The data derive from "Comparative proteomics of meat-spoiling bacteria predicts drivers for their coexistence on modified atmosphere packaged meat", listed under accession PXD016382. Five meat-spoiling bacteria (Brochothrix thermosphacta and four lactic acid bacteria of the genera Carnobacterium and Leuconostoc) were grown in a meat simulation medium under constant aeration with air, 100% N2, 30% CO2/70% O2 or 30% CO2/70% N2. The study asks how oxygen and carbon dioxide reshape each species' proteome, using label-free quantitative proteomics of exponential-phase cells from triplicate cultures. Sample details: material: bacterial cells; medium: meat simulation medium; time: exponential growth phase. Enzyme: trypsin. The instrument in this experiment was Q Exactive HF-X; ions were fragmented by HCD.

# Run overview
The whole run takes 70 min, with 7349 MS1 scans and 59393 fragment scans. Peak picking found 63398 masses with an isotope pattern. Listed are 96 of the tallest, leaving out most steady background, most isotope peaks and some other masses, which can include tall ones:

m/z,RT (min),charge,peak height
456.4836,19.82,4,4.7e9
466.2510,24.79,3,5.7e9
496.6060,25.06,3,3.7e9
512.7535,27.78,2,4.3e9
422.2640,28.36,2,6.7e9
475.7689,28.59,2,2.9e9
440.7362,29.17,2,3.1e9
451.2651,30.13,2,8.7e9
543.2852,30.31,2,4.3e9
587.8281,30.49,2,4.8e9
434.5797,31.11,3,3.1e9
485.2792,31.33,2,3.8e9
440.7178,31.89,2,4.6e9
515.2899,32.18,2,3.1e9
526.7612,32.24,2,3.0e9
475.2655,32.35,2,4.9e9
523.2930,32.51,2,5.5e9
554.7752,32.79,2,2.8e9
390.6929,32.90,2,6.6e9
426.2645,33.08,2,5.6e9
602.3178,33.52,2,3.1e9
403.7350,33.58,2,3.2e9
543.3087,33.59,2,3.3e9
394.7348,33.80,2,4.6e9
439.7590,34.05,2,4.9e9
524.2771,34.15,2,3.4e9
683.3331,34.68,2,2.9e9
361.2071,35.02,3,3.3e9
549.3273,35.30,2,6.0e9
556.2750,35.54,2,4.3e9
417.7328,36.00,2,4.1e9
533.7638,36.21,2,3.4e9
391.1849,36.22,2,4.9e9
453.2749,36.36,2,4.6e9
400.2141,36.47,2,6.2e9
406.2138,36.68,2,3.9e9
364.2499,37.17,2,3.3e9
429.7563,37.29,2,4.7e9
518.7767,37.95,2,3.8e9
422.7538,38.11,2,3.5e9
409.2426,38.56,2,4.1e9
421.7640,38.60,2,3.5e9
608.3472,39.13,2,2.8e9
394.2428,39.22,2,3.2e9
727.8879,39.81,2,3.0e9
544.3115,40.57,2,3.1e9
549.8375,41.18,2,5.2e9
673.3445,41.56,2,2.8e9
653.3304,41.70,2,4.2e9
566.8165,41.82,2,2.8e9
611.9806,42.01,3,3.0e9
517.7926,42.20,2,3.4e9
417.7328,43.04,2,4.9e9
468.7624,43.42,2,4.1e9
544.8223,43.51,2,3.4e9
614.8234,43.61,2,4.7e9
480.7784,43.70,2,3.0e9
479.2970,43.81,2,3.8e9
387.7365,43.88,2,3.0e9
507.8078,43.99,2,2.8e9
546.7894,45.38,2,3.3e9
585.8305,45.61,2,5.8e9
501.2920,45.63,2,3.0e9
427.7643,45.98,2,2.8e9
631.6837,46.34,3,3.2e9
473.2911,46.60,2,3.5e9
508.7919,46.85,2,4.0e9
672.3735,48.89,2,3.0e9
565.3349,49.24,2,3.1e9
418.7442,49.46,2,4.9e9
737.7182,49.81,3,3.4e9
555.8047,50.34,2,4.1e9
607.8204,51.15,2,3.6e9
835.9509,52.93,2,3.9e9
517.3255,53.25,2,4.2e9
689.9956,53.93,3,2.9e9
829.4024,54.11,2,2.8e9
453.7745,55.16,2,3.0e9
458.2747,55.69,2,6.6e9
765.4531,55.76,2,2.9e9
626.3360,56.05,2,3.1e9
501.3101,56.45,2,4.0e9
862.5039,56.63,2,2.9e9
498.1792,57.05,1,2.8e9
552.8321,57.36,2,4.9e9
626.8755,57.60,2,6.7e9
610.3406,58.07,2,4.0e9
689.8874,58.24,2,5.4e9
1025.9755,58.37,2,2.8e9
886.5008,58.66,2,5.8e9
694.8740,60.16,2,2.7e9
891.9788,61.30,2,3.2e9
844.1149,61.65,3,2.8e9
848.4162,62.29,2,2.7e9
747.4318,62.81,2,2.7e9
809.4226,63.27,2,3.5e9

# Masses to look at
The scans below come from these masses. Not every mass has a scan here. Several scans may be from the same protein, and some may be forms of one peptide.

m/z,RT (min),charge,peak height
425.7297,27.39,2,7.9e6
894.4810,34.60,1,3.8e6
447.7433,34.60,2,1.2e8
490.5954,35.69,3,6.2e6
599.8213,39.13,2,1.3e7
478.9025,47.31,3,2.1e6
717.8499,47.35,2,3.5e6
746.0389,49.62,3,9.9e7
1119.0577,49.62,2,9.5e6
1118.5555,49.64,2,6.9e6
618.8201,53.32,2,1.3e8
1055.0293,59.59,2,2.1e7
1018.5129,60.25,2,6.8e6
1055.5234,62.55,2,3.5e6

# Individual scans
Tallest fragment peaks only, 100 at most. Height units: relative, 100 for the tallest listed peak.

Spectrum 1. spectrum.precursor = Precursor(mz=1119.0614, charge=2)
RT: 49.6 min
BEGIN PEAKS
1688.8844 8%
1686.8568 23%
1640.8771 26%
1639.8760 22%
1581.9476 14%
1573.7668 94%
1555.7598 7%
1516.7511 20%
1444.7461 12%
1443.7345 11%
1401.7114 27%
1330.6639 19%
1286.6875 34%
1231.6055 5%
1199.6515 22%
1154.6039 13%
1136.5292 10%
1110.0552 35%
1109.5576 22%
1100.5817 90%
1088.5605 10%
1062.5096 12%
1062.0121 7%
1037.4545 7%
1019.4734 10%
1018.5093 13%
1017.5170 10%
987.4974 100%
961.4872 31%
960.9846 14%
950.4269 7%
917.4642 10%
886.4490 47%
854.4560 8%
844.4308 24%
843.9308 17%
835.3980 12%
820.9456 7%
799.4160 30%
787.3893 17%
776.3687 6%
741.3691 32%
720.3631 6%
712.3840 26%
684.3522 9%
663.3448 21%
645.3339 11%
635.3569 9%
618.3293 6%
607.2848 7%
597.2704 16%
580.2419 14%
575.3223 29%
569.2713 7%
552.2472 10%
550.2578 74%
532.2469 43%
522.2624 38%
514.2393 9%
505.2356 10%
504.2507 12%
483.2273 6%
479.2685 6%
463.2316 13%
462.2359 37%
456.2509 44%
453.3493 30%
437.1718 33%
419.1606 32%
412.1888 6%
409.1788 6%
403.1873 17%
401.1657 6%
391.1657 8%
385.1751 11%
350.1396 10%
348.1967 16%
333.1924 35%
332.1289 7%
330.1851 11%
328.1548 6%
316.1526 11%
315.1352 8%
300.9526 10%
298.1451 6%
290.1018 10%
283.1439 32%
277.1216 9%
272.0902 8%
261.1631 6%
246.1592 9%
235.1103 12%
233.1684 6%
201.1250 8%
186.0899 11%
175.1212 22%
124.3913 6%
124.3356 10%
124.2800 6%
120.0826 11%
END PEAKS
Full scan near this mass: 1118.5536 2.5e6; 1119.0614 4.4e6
Peak identities: y1 175.1212 | y2 246.1592 | y3 333.1924 | y4 462.2359 | y5 575.3223 | y6 712.3840 | y7 799.4160 | y8 886.4490 | y9 987.4974 | y10 1100.5817 | y11 1199.6515 | y12 1286.6875 | y13 1401.7114 | y14 1516.7511 | y15 1573.7668 | y15++ 787.3893 | y16 1686.8568 | y16++ 843.9308 | y17++ 917.4642 | y18++ 960.9846 | y20++ 1062.0121 | b2 201.1250 | b3 316.1526 | b4 403.1873 | b5 550.2578 | b6 663.3448 | b7 720.3631 | b8 835.3980 | b9 950.4269 | b10 1037.4545 | b11 1136.5292 | y15-H2O 1555.7598 | b3-H2O 298.1451 | b4-H2O 385.1751 | b5-H2O 532.2469 | b6-H2O 645.3339 | b12-H2O 1231.6055 | a5 522.2624 | precursor-H2O++ 1109.5576 | int(FI-CO) 233.1684 | int(SF) 235.1103 | int(FI) 261.1631 | int(SDS-H2O) 272.0902 | int(SDS) 290.1018 | int(SFI-H2O) 330.1851 | int(DSF-H2O) 332.1289 | int(SFI) 348.1967 | int(DSF) 350.1396 | int(SDSF) 437.1718 | imm(F) 120.0826 | y16++ isotope 844.4308 | y18++ isotope 961.4872 | y20++ isotope 1062.5096 | precursor-H2O++ isotope 1110.0552
Assignment: ISDSFIGDDSVITSSHLESAR via the M+1 peak
Certainty: 0.99
Source protein: Bifunctional protein GlmU (glmU, A0A9Q3SU96)

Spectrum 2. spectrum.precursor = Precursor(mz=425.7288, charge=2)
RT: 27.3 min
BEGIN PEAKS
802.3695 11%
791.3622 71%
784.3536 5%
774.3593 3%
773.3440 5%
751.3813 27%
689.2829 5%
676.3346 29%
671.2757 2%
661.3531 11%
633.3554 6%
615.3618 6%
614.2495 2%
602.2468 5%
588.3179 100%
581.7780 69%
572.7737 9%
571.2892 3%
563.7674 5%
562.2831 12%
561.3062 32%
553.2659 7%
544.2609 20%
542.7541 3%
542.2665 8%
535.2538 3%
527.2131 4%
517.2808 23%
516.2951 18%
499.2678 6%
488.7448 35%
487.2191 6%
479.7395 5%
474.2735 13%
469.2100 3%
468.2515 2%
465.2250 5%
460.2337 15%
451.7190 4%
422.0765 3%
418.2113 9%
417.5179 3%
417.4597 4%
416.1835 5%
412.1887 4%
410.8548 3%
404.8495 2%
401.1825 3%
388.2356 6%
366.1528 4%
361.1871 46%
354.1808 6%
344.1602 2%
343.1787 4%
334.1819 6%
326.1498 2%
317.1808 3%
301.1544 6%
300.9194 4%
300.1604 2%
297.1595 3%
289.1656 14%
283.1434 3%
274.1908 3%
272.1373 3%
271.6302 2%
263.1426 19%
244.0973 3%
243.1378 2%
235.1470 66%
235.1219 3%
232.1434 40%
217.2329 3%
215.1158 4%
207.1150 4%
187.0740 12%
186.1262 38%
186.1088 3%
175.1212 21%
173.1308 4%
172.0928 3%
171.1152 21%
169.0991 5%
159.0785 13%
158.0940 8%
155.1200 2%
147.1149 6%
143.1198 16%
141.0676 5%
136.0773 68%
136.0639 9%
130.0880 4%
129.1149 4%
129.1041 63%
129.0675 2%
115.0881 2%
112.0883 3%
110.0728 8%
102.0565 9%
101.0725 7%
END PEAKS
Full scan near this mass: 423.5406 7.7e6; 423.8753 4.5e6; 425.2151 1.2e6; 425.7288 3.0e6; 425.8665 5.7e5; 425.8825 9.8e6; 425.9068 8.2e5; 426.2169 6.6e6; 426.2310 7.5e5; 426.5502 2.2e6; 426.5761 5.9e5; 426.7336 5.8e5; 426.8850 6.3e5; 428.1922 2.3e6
Peak identities: y1 175.1212 | y2 289.1656 | y3 418.2113 | y4 517.2808 | y5 588.3179 | y6 751.3813 | b2 263.1426 | b3 334.1819 | b6 676.3346 | y1-NH3 158.0940 | y2-NH3 272.1373 | y3-NH3 401.1825 | y4-H2O 499.2678 | y5-NH3 571.2892 | a2 235.1470 | imm(E) 102.0565 | imm(R-NH3) 112.0883 | imm(R) 129.1149 | imm(Y) 136.0773
Assignment: VYAVENR
Certainty: 0.99
Source protein: 6-phosphogluconolactonase (C122C_0297, A0A9Q3SXU9)
Probably mixed in: LGEGKDDSIEGR/3 at m/z 425.88, with b2 171.1152 | y2 232.1434 | b3 300.1604 | y3 361.1871 | y4 474.2735 | y5 561.3062 | y7 791.3622 | b8 802.3695

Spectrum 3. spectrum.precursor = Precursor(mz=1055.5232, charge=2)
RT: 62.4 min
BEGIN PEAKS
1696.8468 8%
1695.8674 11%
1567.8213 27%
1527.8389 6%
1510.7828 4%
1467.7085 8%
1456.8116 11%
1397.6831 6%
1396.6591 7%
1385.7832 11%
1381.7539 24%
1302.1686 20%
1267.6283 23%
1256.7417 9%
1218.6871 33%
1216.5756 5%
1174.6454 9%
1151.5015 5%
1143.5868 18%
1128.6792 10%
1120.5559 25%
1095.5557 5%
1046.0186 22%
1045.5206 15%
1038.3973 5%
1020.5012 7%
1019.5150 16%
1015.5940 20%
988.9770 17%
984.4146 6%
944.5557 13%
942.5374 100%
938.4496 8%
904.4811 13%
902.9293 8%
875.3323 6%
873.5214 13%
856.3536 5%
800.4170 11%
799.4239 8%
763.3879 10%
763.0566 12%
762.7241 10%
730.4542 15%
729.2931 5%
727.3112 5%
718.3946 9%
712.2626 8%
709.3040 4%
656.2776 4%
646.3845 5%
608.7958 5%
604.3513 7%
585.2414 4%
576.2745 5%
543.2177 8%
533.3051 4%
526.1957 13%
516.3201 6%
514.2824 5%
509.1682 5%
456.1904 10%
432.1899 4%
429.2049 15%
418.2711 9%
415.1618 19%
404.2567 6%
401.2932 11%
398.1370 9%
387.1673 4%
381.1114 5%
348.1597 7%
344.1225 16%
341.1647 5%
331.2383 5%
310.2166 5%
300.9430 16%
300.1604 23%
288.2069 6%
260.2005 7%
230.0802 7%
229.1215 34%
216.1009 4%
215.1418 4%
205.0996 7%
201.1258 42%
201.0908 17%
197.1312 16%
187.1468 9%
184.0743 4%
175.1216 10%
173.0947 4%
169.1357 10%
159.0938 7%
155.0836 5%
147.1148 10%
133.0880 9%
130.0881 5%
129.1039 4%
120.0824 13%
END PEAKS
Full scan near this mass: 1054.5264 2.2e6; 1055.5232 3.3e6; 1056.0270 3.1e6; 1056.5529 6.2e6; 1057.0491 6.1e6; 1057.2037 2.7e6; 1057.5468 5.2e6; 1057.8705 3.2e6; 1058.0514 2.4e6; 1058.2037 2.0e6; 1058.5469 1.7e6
Peak identities: y1 175.1216 | y2 288.2069 | y3 401.2932 | y4 516.3201 | y6 730.4542 | y8 942.5374 | y10 1218.6871 | y11 1381.7539 | y13 1567.8213 | y14 1695.8674 | b2 230.0802 | b3 344.1225 | b4 415.1618 | b5 543.2177 | b7 729.2931 | b4-NH3 398.1370 | b5-NH3 526.1957 | b7-NH3 712.2626 | b8-NH3 875.3323 | b9-NH3 1038.3973 | a4 387.1673
Assignment: NN(deam)NAQGEYYLPDTLDILR
Certainty: 0.95
Source protein: Bifunctional protein GlmU (glmU, A0A9Q3SU96)

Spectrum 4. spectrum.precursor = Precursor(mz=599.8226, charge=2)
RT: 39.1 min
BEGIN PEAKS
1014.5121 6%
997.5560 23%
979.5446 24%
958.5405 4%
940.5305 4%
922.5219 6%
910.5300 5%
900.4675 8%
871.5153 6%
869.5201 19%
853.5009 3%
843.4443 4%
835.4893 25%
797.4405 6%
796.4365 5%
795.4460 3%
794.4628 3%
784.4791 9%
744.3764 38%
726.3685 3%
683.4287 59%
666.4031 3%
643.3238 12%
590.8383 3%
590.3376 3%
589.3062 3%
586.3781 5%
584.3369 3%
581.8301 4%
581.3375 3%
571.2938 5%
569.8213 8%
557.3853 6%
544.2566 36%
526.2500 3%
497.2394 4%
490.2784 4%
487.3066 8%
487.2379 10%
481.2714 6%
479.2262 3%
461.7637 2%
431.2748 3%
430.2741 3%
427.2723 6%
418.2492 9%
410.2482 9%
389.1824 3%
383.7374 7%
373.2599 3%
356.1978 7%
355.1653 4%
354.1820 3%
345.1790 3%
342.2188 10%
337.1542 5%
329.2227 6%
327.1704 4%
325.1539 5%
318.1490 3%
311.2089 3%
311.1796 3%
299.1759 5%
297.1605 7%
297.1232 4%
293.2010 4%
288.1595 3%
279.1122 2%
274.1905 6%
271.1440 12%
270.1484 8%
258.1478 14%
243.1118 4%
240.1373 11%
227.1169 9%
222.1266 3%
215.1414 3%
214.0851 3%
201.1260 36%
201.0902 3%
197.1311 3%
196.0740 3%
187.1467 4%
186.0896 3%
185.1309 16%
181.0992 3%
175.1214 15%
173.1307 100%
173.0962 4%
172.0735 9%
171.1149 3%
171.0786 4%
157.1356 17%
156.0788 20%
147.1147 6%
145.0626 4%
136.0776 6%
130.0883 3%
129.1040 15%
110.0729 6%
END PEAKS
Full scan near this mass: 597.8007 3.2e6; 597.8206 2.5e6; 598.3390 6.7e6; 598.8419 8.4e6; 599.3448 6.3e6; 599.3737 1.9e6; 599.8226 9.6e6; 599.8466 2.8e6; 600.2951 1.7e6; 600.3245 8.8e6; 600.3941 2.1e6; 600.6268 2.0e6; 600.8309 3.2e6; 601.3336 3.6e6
Peak identities: y1 156.0788 | y2 227.1169 | y4 487.2379 | y5 544.2566 | y6 643.3238 | y7 744.3764 | y8 843.4443 | y9 900.4675 | y10 1014.5121 | b2 185.1309 | b3 299.1759 | b4 356.1978 | y7-H2O 726.3685 | a2 157.1356 | int(GVT-H2O) 240.1373 | int(ANG) 243.1118 | int(GVT) 258.1478 | int(NGV) 271.1440 | int(GPY) 318.1490 | imm(H) 110.0729 | imm(Y) 136.0776
Assignment: LANGVTVGPYAH
Certainty: 0.99
Source protein: Bifunctional protein GlmU (glmU, A0A9Q3SU96)

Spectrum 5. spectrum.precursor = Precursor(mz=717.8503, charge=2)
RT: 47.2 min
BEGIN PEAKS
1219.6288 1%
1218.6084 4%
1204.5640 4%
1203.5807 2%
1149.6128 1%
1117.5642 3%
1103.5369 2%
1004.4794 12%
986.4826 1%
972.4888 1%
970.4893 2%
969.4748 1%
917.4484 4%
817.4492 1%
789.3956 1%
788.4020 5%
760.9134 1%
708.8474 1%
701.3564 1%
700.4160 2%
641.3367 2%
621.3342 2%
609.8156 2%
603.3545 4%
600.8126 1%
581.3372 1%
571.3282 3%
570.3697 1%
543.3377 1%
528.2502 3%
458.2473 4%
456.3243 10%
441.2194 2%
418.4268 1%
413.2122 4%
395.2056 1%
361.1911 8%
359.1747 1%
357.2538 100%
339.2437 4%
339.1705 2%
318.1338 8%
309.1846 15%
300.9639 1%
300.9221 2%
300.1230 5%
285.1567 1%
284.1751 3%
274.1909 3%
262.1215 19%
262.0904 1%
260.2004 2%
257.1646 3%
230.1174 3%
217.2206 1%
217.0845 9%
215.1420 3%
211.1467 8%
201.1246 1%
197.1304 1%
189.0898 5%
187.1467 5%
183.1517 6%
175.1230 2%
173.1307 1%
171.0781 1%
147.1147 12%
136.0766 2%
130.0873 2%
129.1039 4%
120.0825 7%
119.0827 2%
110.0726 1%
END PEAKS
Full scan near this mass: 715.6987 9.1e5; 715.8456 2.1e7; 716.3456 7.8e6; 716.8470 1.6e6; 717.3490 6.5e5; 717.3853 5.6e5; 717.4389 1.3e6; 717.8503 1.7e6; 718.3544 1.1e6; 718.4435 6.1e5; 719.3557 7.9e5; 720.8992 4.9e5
Peak identities: y1 147.1147 | y2 284.1751 | y4 528.2502 | y5 641.3367 | y6 788.4020 | y7 917.4484 | y8 1004.4794 | y9 1117.5642 | y10 1218.6084 | y10++ 609.8156 | b2 217.0845 | b3 318.1338 | y1-H2O 129.1039 | y1-NH3 130.0873 | y3-H2O 395.2056 | b3-H2O 300.1230 | a2 189.0898 | precursor-H2O++ 708.8474 | imm(H) 110.0726 | imm(F) 120.0825
Assignment: SETLSEFIDEHK
Certainty: 0.99
Source protein: Bifunctional protein GlmU (glmU, A0A9Q3SU96)

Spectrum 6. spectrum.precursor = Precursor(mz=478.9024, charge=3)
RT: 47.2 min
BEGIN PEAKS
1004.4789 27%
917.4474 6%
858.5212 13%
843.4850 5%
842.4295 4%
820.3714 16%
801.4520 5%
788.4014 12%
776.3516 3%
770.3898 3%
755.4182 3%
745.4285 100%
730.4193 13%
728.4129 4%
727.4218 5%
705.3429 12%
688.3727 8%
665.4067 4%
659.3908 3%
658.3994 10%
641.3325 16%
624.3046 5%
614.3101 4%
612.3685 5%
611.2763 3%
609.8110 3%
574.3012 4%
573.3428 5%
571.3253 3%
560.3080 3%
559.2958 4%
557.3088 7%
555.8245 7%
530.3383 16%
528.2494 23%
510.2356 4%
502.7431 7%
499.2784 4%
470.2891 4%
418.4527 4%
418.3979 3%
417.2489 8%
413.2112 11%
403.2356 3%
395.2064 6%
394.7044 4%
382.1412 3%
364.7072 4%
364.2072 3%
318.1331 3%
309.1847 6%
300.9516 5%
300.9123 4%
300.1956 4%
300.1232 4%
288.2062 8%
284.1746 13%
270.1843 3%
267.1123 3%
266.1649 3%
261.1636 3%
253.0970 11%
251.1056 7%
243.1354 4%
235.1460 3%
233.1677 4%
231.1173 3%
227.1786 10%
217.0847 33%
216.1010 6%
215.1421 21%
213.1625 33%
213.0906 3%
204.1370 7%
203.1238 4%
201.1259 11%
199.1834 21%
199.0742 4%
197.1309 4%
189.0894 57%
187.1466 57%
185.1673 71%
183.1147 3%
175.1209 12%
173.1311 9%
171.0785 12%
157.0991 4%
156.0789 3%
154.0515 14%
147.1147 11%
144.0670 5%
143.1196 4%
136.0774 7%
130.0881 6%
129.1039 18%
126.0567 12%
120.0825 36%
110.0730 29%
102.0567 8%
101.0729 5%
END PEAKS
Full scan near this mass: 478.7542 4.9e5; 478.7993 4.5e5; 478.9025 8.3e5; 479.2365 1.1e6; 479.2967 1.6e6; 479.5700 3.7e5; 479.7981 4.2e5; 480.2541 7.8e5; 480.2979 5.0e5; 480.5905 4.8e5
The same neutral mass as scan 5, in a different charge state and at about the same time. Recurring here: scan 5's y1, y2, y4, y5, y6, y7, y8 and y10++.
Peak identities: y1 147.1147 | y2 284.1746 | y4 528.2494 | y5 641.3325 | y6 788.4014 | y6++ 394.7044 | y7 917.4474 | y8 1004.4789 | y8++ 502.7431 | y10++ 609.8110 | b2 217.0847 | b3 318.1331 | y1-H2O 129.1039 | y1-NH3 130.0881 | y2-H2O 266.1649 | y3-H2O 395.2064 | y4-H2O 510.2356 | y5-NH3 624.3046 | y6-H2O 770.3898 | b2-H2O 199.0742 | b3-H2O 300.1232 | b7-H2O 776.3516 | a2 189.0894 | int(DEH) 382.1412 | imm(E) 102.0567 | imm(H) 110.0730 | imm(F) 120.0825
Assignment: SETLSEFIDEHK
Certainty: 0.99
Source protein: Bifunctional protein GlmU (glmU, A0A9Q3SU96)
Probably mixed in: VLSQLELR/2 at m/z 479.30, with y1 175.1209 | b2 213.1625 | y2 288.2062 | b3 300.1956 | y3 417.2489 | y4 530.3383 | y5 658.3994 | y6 745.4285

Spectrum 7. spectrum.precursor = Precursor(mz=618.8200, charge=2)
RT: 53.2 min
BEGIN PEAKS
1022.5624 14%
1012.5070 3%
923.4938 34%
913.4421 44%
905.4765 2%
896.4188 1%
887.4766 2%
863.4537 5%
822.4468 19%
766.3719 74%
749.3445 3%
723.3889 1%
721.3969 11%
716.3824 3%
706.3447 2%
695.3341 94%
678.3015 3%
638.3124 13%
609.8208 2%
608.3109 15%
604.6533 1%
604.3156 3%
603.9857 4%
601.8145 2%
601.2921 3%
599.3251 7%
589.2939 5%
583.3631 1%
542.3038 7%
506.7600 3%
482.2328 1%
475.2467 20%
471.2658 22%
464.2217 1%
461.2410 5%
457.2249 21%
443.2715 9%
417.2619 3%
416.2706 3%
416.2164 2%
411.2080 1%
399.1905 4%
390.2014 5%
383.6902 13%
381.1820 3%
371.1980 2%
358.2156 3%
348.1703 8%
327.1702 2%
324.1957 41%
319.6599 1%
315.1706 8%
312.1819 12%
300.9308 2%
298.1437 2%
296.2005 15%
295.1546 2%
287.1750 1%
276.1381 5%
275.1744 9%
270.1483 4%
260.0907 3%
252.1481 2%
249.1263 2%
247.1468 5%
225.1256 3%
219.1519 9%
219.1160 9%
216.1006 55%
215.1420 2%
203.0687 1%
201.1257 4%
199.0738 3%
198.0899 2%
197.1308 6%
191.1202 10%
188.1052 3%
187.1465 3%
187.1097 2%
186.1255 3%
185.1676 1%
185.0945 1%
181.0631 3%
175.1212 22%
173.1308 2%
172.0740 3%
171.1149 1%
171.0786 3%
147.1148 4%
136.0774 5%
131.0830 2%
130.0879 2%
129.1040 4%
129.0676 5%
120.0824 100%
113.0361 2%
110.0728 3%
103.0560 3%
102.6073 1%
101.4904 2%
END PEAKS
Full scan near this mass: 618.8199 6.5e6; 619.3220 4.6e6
Peak identities: y1 175.1212 | y2 312.1819 | y3 475.2467 | y4 638.3124 | y5 695.3341 | y5++ 348.1703 | y6 766.3719 | y6++ 383.6902 | y7 913.4421 | y7++ 457.2249 | y8 1012.5070 | y8++ 506.7600 | b2 225.1256 | b3 324.1957 | b4 471.2658 | b5 542.3038 | b6 599.3251 | y2-NH3 295.1546 | y5-NH3 678.3015 | y6-NH3 749.3445 | y7-NH3 896.4188 | a2 197.1308 | a3 296.2005 | a4 443.2715 | int(AG) 129.0676 | int(FA-CO) 191.1202 | int(FA) 219.1160 | int(VF-CO) 219.1519 | int(VF) 247.1468 | int(FAG) 276.1381 | imm(H) 110.0728 | imm(F) 120.0824 | imm(Y) 136.0774
Assignment: (pyro)-QLVFAGYYHR
Certainty: 0.99
Source protein: 6-phosphogluconolactonase (C122C_0297, A0A9Q3SXU9)

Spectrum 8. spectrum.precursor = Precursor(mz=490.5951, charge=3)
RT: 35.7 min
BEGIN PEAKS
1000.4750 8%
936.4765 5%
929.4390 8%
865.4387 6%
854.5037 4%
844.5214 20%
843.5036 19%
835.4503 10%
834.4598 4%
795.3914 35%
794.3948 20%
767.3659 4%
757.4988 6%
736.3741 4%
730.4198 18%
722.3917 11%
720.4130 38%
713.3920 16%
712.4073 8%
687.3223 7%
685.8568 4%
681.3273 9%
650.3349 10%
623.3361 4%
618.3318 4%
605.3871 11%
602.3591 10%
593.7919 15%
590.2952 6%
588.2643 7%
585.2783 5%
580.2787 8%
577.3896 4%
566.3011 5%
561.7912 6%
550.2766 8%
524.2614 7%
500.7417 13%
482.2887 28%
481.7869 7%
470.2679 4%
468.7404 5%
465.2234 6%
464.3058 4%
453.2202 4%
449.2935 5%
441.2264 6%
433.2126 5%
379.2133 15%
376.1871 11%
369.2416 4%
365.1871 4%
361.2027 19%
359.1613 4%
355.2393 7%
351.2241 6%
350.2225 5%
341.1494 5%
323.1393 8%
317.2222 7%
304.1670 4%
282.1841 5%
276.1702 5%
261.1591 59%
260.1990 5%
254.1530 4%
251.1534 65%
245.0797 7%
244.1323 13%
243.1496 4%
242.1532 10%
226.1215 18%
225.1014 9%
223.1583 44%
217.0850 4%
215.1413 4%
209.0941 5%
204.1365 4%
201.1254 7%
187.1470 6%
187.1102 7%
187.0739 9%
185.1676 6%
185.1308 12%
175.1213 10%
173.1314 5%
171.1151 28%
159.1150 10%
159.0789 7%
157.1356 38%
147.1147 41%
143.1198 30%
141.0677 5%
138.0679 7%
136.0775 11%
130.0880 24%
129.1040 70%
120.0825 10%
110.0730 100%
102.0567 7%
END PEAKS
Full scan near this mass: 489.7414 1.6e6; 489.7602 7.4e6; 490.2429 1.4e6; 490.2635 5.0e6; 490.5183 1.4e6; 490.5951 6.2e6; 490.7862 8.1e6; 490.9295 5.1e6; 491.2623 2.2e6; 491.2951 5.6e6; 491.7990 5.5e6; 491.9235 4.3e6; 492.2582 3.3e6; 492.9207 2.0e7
Peak identities: y1 175.1213 | y2 304.1670 | y3 441.2264 | y4 588.2643 | y7 929.4390 | y7++ 465.2234 | y8 1000.4750 | y8++ 500.7417 | y9++ 550.2766 | y10++ 593.7919 | y11++ 650.3349 | y12++ 685.8568 | b2 171.1151 | y4-CH4SO 524.2614 | y5-CH4SO 623.3361 | y7-CH4SO 865.4387 | y8-CH4SO 936.4765 | y8-CH4SO++ 468.7404 | y10-CH4SO++ 561.7912 | y10-NH3++ 585.2783 | y11-CH4SO++ 618.3318 | a2 143.1198 | imm(E) 102.0567 | imm(H) 110.0730
Assignment: VALSVANQVM(ox)HER
Certainty: 0.99
Source protein: Bifunctional protein GlmU (glmU, A0A9Q3SU96)

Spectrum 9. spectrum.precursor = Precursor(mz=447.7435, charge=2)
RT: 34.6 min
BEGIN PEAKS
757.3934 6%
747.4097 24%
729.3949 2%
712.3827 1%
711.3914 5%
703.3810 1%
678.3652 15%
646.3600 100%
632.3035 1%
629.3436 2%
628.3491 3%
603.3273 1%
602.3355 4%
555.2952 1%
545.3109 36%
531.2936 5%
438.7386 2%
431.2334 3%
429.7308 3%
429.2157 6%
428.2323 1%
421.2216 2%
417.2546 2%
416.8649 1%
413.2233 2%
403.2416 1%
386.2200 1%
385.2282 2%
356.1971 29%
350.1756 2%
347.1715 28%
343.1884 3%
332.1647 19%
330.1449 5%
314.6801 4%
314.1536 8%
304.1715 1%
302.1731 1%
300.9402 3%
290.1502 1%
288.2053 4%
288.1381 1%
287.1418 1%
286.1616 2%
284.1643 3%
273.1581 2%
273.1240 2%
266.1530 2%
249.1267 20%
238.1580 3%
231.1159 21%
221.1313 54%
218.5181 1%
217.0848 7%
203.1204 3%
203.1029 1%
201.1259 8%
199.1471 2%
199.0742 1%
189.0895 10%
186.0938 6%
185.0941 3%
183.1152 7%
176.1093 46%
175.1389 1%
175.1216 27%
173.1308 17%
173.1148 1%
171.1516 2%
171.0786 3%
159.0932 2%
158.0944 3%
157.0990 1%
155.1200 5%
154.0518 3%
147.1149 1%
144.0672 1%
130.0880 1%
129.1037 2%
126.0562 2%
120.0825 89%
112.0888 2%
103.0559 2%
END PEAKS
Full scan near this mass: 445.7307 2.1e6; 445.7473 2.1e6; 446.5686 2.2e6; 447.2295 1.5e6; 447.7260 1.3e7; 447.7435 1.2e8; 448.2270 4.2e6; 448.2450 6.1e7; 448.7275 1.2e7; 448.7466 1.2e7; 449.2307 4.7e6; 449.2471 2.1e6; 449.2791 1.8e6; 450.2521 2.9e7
Peak identities: y1 175.1216 | y2 290.1502 | y3 347.1715 | y5 545.3109 | y5++ 273.1581 | y6 646.3600 | y7 747.4097 | b2 249.1267 | b3 350.1756 | y1-NH3 158.0944 | y2-NH3 273.1240 | y3-NH3 330.1449 | y4-H2O 428.2323 | y4-NH3 429.2157 | y6-H2O 628.3491 | y6-H2O++ 314.6801 | y7-H2O 729.3949 | b2-H2O 231.1159 | b3-H2O 332.1647 | b4-H2O 431.2334 | a2 221.1313 | precursor-H2O++ 438.7386 | int(VG-CO) 129.1037 | int(VG) 157.0990 | int(VV-CO) 171.1516 | int(TV-CO) 173.1308 | int(TV-H2O) 183.1152 | int(VV) 199.1471 | int(TV) 201.1259 | int(TTV-H2O) 284.1643 | int(TTV) 302.1731 | imm(R-NH3) 112.0888 | imm(F) 120.0825
Assignment: FTTVVGDR
Certainty: 0.99
Source protein: Bifunctional protein GlmU (glmU, A0A9Q3SU96)

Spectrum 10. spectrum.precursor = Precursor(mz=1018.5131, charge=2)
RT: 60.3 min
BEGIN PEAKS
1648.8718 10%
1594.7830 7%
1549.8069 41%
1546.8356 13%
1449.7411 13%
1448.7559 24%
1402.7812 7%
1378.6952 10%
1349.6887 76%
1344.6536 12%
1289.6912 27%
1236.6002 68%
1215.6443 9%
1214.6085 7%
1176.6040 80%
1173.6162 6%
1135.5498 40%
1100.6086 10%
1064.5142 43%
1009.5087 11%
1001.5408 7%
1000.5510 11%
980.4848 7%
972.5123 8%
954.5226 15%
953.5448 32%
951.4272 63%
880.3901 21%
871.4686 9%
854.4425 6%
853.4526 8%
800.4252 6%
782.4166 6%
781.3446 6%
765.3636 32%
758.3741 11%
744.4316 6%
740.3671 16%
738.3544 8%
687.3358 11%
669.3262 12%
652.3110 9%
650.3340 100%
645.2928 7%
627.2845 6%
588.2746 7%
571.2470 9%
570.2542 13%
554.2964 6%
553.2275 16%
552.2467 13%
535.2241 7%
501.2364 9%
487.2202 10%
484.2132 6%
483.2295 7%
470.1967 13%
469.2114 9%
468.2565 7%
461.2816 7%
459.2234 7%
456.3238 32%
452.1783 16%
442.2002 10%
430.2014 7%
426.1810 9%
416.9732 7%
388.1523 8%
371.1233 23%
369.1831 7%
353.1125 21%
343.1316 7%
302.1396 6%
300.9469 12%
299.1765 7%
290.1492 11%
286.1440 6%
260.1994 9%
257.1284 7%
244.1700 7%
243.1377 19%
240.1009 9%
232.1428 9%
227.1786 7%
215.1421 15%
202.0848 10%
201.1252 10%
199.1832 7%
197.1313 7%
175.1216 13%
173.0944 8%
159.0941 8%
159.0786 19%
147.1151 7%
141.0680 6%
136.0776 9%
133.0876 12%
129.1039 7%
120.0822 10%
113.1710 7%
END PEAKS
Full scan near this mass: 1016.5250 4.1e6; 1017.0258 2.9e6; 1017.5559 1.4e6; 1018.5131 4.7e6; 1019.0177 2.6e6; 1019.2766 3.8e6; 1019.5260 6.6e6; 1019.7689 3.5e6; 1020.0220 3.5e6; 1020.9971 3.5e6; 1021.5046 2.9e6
Peak identities: y1 175.1216 | y2 232.1428 | y6 650.3340 | y7 765.3636 | y8 880.3901 | y9 951.4272 | y10 1064.5142 | y11 1135.5498 | y12 1236.6002 | y13 1349.6887 | y14 1448.7559 | y15 1549.8069 | y16 1648.8718 | b2 202.0848 | b4 388.1523 | b5 487.2202 | b6 588.2746 | b7 687.3358 | b8 800.4252 | b10 972.5123 | b4-NH3 371.1233 | b5-H2O 469.2114 | b5-NH3 470.1967 | b6-H2O 570.2542 | b6-NH3 571.2470 | b7-H2O 669.3262 | b8-H2O 782.4166 | a5 459.2234 | precursor-H2O++ 1009.5087 | int(TG-H2O) 141.0680 | int(TG) 159.0786 | int(TA) 173.0944 | int(LT-H2O) 197.1313 | int(VT) 201.1252 | int(LT) 215.1421 | int(N(deam)AV) 286.1440 | imm(Y) 136.0776
Assignment: SNN(deam)AVTVLTAIADDPTGYGR
Certainty: 0.65
Alternative assignments: SN(deam)NAVTVLTAIADDPTGYGR (0.30)
The peaks do not settle the modification site.
Source protein: Bifunctional protein GlmU (glmU, A0A9Q3SU96)

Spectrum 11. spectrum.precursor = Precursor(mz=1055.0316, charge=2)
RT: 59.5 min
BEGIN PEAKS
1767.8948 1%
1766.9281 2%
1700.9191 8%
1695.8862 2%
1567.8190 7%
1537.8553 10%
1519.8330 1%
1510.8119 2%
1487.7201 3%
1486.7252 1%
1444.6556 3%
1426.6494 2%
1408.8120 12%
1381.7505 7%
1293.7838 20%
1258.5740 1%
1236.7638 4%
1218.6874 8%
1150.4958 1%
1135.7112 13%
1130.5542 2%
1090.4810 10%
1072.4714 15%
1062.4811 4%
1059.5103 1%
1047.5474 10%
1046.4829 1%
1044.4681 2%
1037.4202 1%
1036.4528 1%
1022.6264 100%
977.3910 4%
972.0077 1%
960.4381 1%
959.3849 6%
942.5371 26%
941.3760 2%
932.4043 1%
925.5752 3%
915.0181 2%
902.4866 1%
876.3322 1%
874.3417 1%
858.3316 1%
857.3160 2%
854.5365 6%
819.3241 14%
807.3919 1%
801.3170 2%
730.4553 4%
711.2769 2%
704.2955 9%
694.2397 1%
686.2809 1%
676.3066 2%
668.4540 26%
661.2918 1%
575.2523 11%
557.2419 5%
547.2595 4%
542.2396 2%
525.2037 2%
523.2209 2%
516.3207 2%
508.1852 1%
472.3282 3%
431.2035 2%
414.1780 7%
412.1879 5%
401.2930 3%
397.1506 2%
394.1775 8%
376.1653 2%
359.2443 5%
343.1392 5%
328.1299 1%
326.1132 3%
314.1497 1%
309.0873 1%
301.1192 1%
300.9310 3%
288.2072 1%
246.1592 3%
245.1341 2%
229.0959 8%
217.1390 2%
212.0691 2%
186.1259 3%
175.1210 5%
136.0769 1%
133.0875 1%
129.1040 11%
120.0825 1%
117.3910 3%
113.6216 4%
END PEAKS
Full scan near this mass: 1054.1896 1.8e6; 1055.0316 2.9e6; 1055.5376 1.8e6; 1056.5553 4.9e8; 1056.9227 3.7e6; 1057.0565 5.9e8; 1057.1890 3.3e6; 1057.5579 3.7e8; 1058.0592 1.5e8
Compared with scan 3, the neutral mass is about 0.98 Da lighter. Shared peaks include that scan's y3, y4, y6, y8, y10, y11, y13 and y14. Shifted by that mass: that scan's b2 to 229.0959, b3 to 343.1392, b4 to 414.1780, b5 to 542.2396.
Peak identities: y1 175.1210 | y2 288.2072 | y3 401.2930 | y4 516.3207 | y6 730.4553 | y8 942.5371 | y10 1218.6874 | y11 1381.7505 | y13 1567.8190 | y14 1695.8862 | y15 1766.9281 | b2 229.0959 | b3 343.1392 | b4 414.1780 | b5 542.2396 | b2-NH3 212.0691 | b3-NH3 326.1132 | b4-NH3 397.1506 | b7-NH3 711.2769 | b8-NH3 874.3417 | b10-NH3 1150.4958 | int(NAQ) 314.1497 | imm(Y) 136.0769
Assignment: NNNAQGEYYLPDTLDILR
Certainty: 0.99
Source protein: Bifunctional protein GlmU (glmU, A0A9Q3SU96)

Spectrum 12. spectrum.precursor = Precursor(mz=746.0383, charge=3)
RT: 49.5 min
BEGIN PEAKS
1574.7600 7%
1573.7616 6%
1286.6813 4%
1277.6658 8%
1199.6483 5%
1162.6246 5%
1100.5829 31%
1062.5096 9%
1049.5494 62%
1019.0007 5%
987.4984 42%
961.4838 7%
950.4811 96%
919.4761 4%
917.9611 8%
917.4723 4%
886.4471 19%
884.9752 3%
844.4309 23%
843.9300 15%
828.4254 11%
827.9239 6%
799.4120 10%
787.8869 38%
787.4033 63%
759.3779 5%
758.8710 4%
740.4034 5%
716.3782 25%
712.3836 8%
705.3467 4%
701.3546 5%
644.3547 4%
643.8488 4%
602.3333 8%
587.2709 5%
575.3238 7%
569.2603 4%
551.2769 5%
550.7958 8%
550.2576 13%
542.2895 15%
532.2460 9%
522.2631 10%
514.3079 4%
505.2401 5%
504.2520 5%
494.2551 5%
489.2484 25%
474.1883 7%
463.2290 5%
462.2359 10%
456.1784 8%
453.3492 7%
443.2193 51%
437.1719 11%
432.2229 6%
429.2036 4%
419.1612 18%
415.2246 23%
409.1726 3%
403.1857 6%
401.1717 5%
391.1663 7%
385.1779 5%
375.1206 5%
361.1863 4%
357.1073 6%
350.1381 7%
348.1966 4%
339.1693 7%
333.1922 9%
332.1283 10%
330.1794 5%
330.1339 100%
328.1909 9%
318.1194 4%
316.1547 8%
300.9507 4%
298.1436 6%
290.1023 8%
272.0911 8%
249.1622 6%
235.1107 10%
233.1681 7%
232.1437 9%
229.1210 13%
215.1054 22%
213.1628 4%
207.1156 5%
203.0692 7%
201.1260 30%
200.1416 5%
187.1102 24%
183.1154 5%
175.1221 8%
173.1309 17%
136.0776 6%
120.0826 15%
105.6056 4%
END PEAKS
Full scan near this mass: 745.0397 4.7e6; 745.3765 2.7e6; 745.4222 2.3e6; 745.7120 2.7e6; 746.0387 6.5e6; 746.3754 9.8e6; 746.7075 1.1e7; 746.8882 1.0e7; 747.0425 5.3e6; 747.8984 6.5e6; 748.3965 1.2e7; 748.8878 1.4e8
Peak identities: y1 175.1221 | y3 333.1922 | y4 462.2359 | y5 575.3238 | y6 712.3836 | y7 799.4120 | y8 886.4471 | y9 987.4984 | y9++ 494.2551 | y10 1100.5829 | y10++ 550.7958 | y11 1199.6483 | y12 1286.6813 | y12++ 643.8488 | y13++ 701.3546 | y14++ 758.8710 | y15 1573.7616 | y16++ 843.9300 | y17++ 917.4723 | b2 201.1260 | b3 316.1547 | b4 403.1857 | b5 550.2576 | b2-H2O 183.1154 | b3-H2O 298.1436 | b4-H2O 385.1779 | b5-H2O 532.2460 | a2 173.1309 | a5 522.2631 | int(SDS-H2O) 272.0911 | int(SDS) 290.1023 | int(DSF-H2O) 332.1283 | int(SFI) 348.1966 | int(DSF) 350.1381 | int(GDDS) 375.1206 | int(IGDD) 401.1717 | int(DSVI) 415.2246 | int(SDSF) 437.1719 | imm(F) 120.0826 | y12++ isotope 644.3547 | y14++ isotope 759.3779 | y16++ isotope 844.4309 | y15 isotope 1574.7600
Assignment: ISDSFIGDDSVITSSHLESAR
Certainty: 0.99
Source protein: Bifunctional protein GlmU (glmU, A0A9Q3SU96)

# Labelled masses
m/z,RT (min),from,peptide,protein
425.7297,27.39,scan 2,VYAVENR,6-phosphogluconolactonase (A0A9Q3SXU9)
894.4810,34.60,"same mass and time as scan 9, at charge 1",FTTVVGDR,glmU
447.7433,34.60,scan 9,FTTVVGDR,glmU
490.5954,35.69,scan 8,VALSVANQVM(ox)HER,glmU
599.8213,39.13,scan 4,LANGVTVGPYAH,glmU
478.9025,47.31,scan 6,SETLSEFIDEHK,glmU
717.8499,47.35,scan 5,SETLSEFIDEHK,glmU
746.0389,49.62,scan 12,ISDSFIGDDSVITSSHLESAR,glmU
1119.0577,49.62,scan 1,ISDSFIGDDSVITSSHLESAR via the M+1 peak,glmU
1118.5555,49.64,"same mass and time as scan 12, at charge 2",ISDSFIGDDSVITSSHLESAR,glmU
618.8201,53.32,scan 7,(pyro)-QLVFAGYYHR,6-phosphogluconolactonase (A0A9Q3SXU9)
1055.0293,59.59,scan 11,NNNAQGEYYLPDTLDILR,glmU
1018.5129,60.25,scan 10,SNN(deam)AVTVLTAIADDPTGYGR (site uncertain),glmU
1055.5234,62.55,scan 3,NN(deam)NAQGEYYLPDTLDILR,glmU

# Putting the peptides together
- Scans 1, 3, 4, 5, 6, 8, 9, 10, 11 and 12: 7 peptides of Bifunctional protein GlmU (glmU, A0A9Q3SU96). These scans cover residues 110-121, 123-142, 191-208, 232-244, 300-332 and 394-401 of its 457 residues.
- Scans 2 and 7: 2 peptides of 6-phosphogluconolactonase (C122C_0297, A0A9Q3SXU9). These scans cover residues 54-60 and 99-108 of its 343 residues.